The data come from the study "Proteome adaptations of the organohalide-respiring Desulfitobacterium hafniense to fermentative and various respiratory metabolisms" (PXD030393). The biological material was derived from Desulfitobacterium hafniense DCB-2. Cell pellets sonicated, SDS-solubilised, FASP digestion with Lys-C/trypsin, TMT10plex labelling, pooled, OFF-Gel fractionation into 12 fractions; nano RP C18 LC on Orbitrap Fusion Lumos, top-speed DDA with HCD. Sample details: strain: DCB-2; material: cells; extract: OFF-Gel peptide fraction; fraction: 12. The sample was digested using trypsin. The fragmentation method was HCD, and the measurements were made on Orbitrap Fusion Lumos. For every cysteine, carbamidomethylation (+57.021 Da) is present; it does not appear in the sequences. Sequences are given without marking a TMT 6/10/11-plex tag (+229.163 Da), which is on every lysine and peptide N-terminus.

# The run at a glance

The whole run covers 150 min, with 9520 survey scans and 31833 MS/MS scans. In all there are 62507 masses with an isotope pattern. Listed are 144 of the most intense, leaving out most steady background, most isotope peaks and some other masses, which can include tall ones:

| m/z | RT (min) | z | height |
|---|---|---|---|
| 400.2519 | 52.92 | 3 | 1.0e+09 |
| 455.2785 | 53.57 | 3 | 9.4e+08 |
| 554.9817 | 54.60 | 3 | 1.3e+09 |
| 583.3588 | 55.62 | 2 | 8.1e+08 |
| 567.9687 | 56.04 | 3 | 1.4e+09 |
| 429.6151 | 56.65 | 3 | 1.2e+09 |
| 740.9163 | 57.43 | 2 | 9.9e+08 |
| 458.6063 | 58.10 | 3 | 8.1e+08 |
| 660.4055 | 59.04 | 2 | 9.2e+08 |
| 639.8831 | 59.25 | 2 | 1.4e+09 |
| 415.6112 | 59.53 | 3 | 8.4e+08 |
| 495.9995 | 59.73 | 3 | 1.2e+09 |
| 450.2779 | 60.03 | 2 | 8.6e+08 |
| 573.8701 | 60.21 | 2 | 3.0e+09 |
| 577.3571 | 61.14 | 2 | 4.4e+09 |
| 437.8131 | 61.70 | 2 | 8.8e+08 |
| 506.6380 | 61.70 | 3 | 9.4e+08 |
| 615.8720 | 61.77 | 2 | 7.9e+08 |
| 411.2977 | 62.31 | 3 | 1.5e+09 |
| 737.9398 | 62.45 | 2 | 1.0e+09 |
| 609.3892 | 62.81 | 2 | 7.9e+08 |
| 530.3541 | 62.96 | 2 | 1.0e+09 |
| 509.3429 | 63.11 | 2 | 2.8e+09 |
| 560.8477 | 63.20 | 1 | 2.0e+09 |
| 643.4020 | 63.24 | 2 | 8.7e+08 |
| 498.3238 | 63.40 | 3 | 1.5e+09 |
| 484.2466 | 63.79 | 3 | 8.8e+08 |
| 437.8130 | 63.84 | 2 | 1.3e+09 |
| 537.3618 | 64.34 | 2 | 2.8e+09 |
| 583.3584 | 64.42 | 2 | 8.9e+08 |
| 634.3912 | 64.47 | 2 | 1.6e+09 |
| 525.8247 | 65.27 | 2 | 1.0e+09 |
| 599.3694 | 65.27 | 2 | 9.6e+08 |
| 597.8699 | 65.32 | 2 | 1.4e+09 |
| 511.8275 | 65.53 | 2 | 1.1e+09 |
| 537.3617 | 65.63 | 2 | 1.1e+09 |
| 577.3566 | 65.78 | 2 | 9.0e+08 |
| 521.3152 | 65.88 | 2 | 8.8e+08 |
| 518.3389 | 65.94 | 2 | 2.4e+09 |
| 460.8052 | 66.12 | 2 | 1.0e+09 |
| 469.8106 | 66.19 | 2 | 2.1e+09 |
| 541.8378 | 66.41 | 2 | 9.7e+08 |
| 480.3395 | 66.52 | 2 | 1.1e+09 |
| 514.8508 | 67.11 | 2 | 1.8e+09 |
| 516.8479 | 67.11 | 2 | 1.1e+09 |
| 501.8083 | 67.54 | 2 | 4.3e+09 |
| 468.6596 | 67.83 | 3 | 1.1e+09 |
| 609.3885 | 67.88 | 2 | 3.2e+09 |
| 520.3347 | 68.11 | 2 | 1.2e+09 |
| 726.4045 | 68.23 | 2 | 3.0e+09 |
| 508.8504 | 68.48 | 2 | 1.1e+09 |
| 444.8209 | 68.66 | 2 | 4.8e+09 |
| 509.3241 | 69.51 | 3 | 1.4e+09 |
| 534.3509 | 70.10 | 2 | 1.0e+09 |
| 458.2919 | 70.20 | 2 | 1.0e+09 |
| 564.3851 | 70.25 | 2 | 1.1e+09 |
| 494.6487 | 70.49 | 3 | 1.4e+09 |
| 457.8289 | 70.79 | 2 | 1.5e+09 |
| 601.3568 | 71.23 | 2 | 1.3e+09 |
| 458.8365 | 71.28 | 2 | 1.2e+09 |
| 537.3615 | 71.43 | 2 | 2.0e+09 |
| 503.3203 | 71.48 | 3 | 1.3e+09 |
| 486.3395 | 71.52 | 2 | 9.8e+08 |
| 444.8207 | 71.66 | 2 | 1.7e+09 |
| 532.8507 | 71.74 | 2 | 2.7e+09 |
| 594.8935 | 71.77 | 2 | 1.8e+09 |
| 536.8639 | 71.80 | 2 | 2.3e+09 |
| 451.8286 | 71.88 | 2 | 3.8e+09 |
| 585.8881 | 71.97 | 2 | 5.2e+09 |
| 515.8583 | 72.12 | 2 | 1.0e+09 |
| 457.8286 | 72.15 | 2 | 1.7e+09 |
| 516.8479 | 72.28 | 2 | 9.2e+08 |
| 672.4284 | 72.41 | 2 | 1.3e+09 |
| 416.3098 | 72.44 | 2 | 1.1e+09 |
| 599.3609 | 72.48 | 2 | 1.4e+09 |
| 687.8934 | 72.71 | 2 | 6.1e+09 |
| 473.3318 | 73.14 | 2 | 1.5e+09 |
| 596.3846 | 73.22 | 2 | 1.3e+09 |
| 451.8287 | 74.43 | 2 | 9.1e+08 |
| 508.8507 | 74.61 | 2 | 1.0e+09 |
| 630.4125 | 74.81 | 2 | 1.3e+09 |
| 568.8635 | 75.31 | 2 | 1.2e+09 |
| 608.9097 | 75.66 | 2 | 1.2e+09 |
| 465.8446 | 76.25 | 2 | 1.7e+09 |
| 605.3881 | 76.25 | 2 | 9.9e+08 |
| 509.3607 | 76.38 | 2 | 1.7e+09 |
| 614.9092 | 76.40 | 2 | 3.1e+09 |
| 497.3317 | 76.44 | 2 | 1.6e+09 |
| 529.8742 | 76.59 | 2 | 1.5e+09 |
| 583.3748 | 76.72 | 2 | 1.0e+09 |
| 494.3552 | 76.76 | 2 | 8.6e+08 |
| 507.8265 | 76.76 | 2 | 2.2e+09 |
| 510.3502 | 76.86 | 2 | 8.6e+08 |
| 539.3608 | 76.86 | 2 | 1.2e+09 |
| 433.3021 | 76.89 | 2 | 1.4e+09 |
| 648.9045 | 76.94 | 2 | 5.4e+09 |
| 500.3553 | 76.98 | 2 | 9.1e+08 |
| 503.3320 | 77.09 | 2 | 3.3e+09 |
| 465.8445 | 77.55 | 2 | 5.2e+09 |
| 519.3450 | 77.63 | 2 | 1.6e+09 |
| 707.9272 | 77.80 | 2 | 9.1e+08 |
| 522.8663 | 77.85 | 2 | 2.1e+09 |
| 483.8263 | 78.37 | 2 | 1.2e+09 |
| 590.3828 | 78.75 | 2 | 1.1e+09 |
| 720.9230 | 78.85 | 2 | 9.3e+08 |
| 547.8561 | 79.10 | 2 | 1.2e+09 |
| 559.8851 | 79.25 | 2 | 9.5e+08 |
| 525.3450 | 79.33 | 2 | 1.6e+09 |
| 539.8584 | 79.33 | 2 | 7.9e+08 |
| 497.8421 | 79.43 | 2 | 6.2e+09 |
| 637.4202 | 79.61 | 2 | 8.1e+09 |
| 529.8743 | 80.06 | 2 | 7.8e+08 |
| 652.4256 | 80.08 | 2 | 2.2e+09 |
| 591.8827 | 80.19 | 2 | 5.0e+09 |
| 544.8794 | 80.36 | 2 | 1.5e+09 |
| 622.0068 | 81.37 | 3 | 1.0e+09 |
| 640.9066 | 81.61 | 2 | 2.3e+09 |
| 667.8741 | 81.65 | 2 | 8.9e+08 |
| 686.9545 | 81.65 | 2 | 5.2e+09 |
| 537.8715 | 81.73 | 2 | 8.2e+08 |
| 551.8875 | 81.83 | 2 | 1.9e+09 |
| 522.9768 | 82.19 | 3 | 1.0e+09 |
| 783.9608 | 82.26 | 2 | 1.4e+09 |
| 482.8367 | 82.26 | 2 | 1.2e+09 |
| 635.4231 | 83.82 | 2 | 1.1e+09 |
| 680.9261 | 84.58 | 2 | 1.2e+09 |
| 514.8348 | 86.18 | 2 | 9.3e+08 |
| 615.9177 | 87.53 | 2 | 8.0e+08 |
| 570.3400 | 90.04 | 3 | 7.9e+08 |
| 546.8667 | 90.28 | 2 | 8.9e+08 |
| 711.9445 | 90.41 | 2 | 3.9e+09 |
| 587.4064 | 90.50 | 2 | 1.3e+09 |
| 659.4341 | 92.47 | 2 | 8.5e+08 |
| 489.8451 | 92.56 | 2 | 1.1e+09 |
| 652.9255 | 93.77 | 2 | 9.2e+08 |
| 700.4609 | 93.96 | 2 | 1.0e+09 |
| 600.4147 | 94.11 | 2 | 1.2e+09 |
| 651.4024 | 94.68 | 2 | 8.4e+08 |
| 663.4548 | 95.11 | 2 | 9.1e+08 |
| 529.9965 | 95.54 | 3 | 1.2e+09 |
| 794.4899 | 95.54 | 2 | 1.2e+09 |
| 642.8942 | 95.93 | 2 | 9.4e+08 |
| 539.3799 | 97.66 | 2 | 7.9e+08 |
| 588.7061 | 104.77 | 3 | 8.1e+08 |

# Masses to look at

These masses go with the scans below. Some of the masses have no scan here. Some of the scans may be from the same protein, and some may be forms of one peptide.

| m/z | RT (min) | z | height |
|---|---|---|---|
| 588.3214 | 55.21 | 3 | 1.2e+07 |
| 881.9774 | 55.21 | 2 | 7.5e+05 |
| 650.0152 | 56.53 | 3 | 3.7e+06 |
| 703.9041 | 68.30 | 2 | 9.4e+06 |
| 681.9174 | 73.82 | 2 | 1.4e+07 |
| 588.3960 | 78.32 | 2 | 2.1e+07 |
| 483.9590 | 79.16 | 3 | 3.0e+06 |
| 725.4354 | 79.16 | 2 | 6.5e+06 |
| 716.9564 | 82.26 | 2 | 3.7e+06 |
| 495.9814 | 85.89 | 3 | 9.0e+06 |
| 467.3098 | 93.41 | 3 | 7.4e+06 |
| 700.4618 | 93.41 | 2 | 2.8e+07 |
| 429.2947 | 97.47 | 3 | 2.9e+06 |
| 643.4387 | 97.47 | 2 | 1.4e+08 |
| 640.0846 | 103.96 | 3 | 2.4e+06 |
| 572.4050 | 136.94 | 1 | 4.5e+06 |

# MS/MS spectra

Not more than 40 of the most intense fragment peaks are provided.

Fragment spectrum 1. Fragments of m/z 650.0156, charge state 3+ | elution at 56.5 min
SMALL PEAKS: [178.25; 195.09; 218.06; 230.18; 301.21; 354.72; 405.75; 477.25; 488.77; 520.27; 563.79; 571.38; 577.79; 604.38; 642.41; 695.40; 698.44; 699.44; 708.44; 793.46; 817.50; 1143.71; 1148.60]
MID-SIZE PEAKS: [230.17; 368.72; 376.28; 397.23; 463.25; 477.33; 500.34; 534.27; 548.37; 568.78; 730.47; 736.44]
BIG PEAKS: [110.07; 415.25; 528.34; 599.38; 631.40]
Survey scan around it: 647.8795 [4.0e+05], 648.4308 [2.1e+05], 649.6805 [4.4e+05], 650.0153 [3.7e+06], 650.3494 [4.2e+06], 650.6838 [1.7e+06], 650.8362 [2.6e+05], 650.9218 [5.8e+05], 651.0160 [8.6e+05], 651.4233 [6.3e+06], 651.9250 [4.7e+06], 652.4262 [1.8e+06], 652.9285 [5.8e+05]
Suggested sequence: ANIAHGCNSVM(ox)ATK 0.99
Fragment ions: 110.07 Imm-H | 195.09 int HG | 218.06 int GC | 230.17 whole tag | 301.21 b1 | 368.72 b5++ | 376.28 y1 | 397.23 b6++ | 415.25 b2 | 477.25 b7++ | 477.33 y2 | 500.34 a3 | 528.34 b3 | 534.27 b8++ | 548.37 y3 | 568.78 b9-H2O++ | 571.38 a4 | 577.79 b9++ | 599.38 b4 | 631.40 y4-CH4SO | 695.40 y4 | 708.44 a5 | 730.47 y5-CH4SO | 736.44 b5 | 793.46 b6 | 817.50 y6-CH4SO | 1148.60 y9-CH4SO

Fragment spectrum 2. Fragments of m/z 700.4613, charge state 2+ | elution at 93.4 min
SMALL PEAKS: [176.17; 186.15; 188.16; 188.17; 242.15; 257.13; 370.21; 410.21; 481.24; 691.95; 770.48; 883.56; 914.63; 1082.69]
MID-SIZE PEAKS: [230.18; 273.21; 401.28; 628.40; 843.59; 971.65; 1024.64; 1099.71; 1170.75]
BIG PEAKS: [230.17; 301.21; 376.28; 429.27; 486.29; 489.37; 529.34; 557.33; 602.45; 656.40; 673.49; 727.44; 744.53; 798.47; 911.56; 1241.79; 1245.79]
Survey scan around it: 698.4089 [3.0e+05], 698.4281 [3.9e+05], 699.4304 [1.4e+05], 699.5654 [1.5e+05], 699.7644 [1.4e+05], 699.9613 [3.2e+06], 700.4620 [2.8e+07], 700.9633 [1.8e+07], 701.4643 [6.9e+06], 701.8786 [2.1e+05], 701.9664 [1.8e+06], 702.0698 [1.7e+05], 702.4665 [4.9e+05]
Suggested sequence: AQGAVAALLK 0.99
Fragment ions: 230.17 whole tag | 242.15 int AVA | 257.13 int QGA | 273.21 a1 | 301.21 b1 | 376.28 y1 | 401.28 a2 | 429.27 b2 | 486.29 b3 | 489.37 y2 | 529.34 a4 | 557.33 b4 | 602.45 y3 | 628.40 a5 | 656.40 b5 | 673.49 y4 | 691.95 parent-NH3++ | 727.44 b6 | 744.53 y5 | 770.48 a7 | 798.47 b7 | 843.59 y6 | 883.56 a8 | 911.56 b8 | 914.63 y7 | 971.65 y8 | 1024.64 b9 | 1082.69 y9-NH3 | 1099.71 y9

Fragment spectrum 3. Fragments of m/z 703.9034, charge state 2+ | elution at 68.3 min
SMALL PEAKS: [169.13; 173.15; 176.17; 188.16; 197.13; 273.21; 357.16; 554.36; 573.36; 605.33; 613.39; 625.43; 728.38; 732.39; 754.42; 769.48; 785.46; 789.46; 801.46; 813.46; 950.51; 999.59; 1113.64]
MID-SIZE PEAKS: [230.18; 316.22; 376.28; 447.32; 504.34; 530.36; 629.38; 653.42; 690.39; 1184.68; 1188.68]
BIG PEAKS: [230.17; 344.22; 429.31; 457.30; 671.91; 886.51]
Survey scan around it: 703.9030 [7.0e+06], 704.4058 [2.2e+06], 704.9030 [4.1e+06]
Suggested sequence: NIPVCM(ox)AK 0.99
Fragment ions: 169.13 int PV-CO | 197.13 int PV | 230.17 whole tag | 316.22 a1 | 344.22 b1 | 357.16 int PVC | 376.28 y1 | 429.31 a2 | 447.32 y2 | 457.30 b2 | 530.36 y3-CH4SO | 554.36 b3 | 625.43 a4 | 653.42 b4 | 671.91 parent-CH4SO++ | 690.39 y4-CH4SO | 785.46 a5 | 789.46 y5-CH4SO | 813.46 b5 | 886.51 y6-CH4SO | 950.51 y6 | 999.59 y7-CH4SO

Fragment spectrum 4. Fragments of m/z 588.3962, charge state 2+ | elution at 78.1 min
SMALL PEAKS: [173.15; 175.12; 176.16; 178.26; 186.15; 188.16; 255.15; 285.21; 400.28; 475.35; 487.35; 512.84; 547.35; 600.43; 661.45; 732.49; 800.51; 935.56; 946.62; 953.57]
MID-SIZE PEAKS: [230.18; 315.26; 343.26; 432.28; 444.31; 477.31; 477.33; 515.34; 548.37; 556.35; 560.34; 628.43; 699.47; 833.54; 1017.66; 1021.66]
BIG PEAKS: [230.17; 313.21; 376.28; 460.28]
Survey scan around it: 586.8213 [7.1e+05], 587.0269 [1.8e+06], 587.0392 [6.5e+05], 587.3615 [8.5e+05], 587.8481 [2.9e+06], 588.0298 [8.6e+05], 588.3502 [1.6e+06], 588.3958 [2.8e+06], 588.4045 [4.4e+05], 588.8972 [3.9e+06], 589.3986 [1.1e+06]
Suggested sequence: ITAIATK 0.99
Fragment ions: 230.17 whole tag | 315.26 a1 | 343.26 b1 | 376.28 y1 | 444.31 b2 | 477.33 y2 | 487.35 a3 | 515.34 b3 | 548.37 y3 | 600.43 a4 | 628.43 b4 | 661.45 y4 | 699.47 b5 | 732.49 y5 | 800.51 b6 | 833.54 y6

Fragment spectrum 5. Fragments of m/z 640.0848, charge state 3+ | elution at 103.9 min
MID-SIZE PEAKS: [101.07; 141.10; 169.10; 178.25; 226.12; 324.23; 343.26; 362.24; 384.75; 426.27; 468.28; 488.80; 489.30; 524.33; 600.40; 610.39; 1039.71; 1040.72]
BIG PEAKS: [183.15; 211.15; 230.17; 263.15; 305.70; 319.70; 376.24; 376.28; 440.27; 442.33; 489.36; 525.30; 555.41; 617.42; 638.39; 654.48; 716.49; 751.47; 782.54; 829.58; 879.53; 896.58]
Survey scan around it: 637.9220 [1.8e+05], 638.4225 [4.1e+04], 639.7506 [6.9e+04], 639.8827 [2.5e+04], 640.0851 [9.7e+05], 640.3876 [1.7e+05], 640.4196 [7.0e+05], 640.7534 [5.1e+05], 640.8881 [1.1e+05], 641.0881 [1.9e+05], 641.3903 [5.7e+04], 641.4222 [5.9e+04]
Suggested sequence: THGLLQPILVQLK 0.99
Fragment ions: 101.07 Imm-Q | 183.15 int PI-CO | 211.15 int PI | 226.12 int QP | 230.17 whole tag | 263.15 b3++ | 319.70 b4++ | 324.23 int PIL | 376.24 b5++ | 376.28 y1 | 440.27 b6++ | 468.28 b2 | 488.80 b7++ | 489.30 b7++ isotope | 489.36 y2 | 525.30 b3 | 600.40 y3-NH3 | 610.39 a4 | 617.42 y3 | 638.39 b4 | 716.49 y4 | 751.47 b5 | 829.58 y5 | 879.53 b6 | 1039.71 y7 | 1040.72 y7 isotope

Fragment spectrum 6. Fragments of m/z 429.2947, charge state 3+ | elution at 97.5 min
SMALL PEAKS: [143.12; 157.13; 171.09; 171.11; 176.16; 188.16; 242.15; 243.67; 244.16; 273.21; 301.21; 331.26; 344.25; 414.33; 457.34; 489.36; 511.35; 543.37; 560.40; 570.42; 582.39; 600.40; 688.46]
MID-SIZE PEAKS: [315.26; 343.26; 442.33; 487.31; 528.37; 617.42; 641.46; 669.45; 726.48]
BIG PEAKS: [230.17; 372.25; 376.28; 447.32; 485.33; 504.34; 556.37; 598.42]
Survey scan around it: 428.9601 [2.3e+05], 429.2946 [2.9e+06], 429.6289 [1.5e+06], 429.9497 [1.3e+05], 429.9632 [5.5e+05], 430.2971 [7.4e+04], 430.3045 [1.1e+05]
Suggested sequence: AAILAGLAK 0.99
Fragment ions: 143.12 int GL-CO | 171.11 int GL | 230.17 whole tag | 242.15 int LAG | 273.21 a1 | 301.21 b1 | 344.25 a2 | 372.25 b2 | 376.28 y1 | 447.32 y2 | 457.34 a3 | 485.33 b3 | 543.37 y3-NH3 | 560.40 y3 | 570.42 a4 | 598.42 b4 | 600.40 y4-NH3 | 617.42 y4 | 641.46 a5 | 669.45 b5 | 688.46 y5 | 726.48 b6

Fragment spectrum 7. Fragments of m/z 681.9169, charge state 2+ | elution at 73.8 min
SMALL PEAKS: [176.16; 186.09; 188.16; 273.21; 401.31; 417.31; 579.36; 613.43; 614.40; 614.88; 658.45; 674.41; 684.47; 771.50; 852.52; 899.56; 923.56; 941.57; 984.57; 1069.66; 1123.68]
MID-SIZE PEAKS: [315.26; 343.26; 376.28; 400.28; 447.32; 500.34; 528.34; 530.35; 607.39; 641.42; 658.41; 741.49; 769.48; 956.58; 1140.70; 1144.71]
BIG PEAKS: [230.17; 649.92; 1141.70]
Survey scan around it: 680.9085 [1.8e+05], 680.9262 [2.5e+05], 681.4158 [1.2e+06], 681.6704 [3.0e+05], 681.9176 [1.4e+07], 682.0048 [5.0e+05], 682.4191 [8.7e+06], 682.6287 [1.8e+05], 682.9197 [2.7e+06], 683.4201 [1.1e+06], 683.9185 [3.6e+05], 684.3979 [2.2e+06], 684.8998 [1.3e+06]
Suggested sequence: LGQLQM(ox)AK 0.99
Fragment ions: 230.17 whole tag | 315.26 a1 | 343.26 b1 | 376.28 y1 | 400.28 b2 | 447.32 y2 | 500.34 a3 | 528.34 b3 | 530.35 y3-CH4SO | 613.43 a4 | 641.42 b4 | 649.92 parent-CH4SO++ | 658.41 y4-CH4SO | 741.49 a5 | 769.48 b5 | 771.50 y5-CH4SO | 852.52 b6-CH4SO | 899.56 y6-CH4SO | 923.56 b7-CH4SO | 956.58 y7-CH4SO

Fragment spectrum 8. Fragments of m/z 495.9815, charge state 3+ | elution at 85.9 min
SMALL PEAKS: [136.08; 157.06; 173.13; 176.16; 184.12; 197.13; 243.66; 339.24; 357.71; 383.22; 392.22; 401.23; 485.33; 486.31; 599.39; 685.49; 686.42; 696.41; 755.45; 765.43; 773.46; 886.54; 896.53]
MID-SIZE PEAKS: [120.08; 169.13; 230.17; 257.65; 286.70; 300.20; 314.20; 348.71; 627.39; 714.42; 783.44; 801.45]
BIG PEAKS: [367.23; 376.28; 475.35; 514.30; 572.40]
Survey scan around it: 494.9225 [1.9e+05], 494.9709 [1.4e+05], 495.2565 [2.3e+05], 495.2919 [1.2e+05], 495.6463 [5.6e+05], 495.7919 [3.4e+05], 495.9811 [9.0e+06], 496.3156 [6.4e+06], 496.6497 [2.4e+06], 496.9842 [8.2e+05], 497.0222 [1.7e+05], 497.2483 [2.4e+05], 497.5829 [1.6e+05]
Suggested sequence: HFLSSLPVK 0.99
Fragment ions: 120.08 Imm-F | 169.13 int PV-CO | 184.12 b1++ | 197.13 int PV | 230.17 whole tag | 257.65 b2++ | 286.70 y3++ | 314.20 b3++ | 339.24 a1 | 348.71 b4-H2O++ | 357.71 b4++ | 367.23 b1 | 376.28 y1 | 392.22 b5-H2O++ | 401.23 b5++ | 475.35 y2 | 486.31 a2 | 514.30 b2 | 572.40 y3 | 599.39 a3 | 627.39 b3 | 685.49 y4 | 686.42 a4 | 696.41 b4-H2O | 714.42 b4 | 773.46 a5 | 783.44 b5-H2O | 801.45 b5 | 896.53 b6-H2O

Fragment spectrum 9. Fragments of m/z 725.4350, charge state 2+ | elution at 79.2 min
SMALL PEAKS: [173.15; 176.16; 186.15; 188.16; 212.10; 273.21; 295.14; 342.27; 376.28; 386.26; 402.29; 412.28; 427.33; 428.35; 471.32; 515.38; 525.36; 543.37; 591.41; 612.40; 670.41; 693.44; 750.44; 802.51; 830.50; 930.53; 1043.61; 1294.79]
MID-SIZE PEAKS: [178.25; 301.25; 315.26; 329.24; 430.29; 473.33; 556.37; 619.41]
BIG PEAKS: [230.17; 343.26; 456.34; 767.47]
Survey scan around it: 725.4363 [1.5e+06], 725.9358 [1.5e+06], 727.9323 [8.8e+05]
Suggested sequence: ILYPNM(ox)PK 0.90
Fragment ions: 230.17 whole tag | 315.26 a1 | 343.26 b1 | 376.28 y1 | 428.35 a2 | 456.34 b2 | 473.33 y2 | 556.37 y3-CH4SO | 591.41 a3 | 619.41 b3 | 670.41 y4-CH4SO | 693.44 parent-CH4SO++ | 767.47 y5-CH4SO | 802.51 a5 | 830.50 b5 | 930.53 y6-CH4SO | 1043.61 y7-CH4SO

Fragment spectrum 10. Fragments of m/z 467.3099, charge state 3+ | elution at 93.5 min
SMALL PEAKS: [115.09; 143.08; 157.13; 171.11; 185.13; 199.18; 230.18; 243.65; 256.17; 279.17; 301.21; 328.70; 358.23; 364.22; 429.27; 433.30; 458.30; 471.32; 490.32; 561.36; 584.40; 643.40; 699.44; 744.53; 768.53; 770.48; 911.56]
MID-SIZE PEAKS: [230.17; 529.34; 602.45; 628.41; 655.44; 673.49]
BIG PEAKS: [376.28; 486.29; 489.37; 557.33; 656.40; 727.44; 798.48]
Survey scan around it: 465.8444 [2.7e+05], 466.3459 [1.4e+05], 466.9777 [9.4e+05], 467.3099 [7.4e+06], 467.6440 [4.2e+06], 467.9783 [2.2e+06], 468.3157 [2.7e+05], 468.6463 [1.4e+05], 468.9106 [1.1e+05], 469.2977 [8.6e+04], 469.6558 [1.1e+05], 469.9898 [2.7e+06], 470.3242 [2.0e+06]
The same neutral mass as scan 2, in a different charge state and at about the same time. Shared peaks include that scan's b6, b7, b8, y1, y2, y3, y4 and y5.
Suggested sequence: AQGAVAALLK 0.99
Fragment ions: 115.09 int AA-CO | 143.08 int AA | 157.13 int AL-CO | 171.11 int AV | 185.13 int AL | 230.17 whole tag | 256.17 int AAL | 301.21 b1 | 376.28 y1 | 429.27 b2 | 458.30 a3 | 486.29 b3 | 489.37 y2 | 529.34 a4 | 557.33 b4 | 602.45 y3 | 628.41 a5 | 656.40 b5 | 673.49 y4 | 699.44 a6 | 727.44 b6 | 744.53 y5 | 770.48 a7 | 798.48 b7 | 911.56 b8

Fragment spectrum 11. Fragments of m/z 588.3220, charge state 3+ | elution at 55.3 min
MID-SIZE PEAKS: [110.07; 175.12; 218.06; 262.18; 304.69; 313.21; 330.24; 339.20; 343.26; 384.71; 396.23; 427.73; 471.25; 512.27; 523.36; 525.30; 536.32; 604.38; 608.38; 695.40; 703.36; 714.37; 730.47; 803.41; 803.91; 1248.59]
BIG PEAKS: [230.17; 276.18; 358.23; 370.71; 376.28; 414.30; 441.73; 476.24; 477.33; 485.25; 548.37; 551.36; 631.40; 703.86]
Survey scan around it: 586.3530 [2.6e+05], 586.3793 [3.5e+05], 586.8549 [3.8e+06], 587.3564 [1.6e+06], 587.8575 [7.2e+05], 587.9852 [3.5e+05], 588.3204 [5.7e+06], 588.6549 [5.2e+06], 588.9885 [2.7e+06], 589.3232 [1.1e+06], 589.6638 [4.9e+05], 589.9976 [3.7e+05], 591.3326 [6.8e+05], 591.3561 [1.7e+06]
Compared with scan 1, the neutral mass is about 185.08 Da lighter. Recurring here: scan 1's y1, y2, y3 and y4. Shifted by that mass, divided by the ion's charge: scan 1's b3 to 343.26 (b1 here), b4 to 414.30 (b2 here), b5 to 551.36 (b3 here), b5++ to 276.18 (b3++ here), b6 to 608.38 (b4 here).
Suggested sequence: IAHGCNSVM(ox)ATK 0.99
Fragment ions: 110.07 Imm-H | 218.06 int GC | 230.17 whole tag | 276.18 b3++ | 304.69 b4++ | 339.20 y4-H2O++ | 343.26 b1 | 376.28 y1 | 384.71 b5++ | 414.30 b2 | 441.73 b6++ | 476.24 b7-H2O++ | 477.33 y2 | 485.25 b7++ | 523.36 a3 | 548.37 y3 | 551.36 b3 | 608.38 b4 | 631.40 y4-CH4SO | 695.40 y4 | 730.47 y5-CH4SO

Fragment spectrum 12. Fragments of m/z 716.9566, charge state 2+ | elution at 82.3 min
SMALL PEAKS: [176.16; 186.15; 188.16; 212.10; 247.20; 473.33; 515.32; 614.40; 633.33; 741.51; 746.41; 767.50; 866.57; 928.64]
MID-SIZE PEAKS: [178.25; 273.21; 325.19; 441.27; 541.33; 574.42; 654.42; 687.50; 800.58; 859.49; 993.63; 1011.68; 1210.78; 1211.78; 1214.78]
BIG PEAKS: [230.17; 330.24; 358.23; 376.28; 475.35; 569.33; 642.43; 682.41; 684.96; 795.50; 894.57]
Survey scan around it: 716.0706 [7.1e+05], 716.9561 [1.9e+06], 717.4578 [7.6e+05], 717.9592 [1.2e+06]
Suggested sequence: QM(ox)QLLVVK 0.99
Fragment ions: 230.17 whole tag | 330.24 a1 | 358.23 b1 | 376.28 y1 | 441.27 b2-CH4SO | 475.35 y2 | 569.33 b3-CH4SO | 574.42 y3 | 633.33 b3 | 682.41 b4-CH4SO | 684.96 parent-CH4SO++ | 687.50 y4 | 746.41 b4 | 795.50 b5-CH4SO | 800.58 y5 | 859.49 b5 | 894.57 b6-CH4SO | 928.64 y6 | 993.63 b7-CH4SO | 1011.68 y7-CH4SO

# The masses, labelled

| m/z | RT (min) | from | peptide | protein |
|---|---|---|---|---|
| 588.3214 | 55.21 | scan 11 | IAHGCNSVM(ox)ATK | fhs2 |
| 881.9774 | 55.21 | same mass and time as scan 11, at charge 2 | IAHGCNSVM(ox)ATK | fhs2 |
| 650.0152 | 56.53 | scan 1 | ANIAHGCNSVM(ox)ATK | fhs2 |
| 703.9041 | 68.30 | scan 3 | NIPVCM(ox)AK | fhs2 |
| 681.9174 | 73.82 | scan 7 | LGQLQM(ox)AK | dinG |
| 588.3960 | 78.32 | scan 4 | ITAIATK | fhs2 |
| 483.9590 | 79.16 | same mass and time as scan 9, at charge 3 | ILYPNM(ox)PK | dinG |
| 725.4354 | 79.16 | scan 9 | ILYPNM(ox)PK | dinG |
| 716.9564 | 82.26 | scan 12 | QM(ox)QLLVVK | dinG |
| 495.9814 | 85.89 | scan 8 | HFLSSLPVK | dinG |
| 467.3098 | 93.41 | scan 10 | AQGAVAALLK | fhs2 |
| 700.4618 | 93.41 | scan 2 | AQGAVAALLK | fhs2 |
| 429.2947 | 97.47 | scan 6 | AAILAGLAK | ParB-like partition protein (B8G0K9) |
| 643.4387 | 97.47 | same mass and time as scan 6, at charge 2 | AAILAGLAK | ParB-like partition protein (B8G0K9) |
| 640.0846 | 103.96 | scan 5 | THGLLQPILVQLK | ParB-like partition protein (B8G0K9) |
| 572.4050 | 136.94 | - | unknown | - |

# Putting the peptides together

- Scans 1, 2, 3, 4, 10 and 11: 5 peptides of Formate--tetrahydrofolate ligase 2 (fhs2, Q24ZZ8). These scans cover residues 242-251, 275-288, 450-456 and 483-490 of its 558 residues.
- Scans 5 and 6: 2 peptides of ParB-like partition protein (Dhaf_4953, B8G0K9). These scans cover residues 58-70 and 85-93 of its 283 residues.
- Scans 7, 8, 9 and 12: 4 peptides of 3'-5' exonuclease DinG (dinG, B8FZZ1). These scans cover residues 120-127, 257-264, 709-716 and 893-901 of its 929 residues.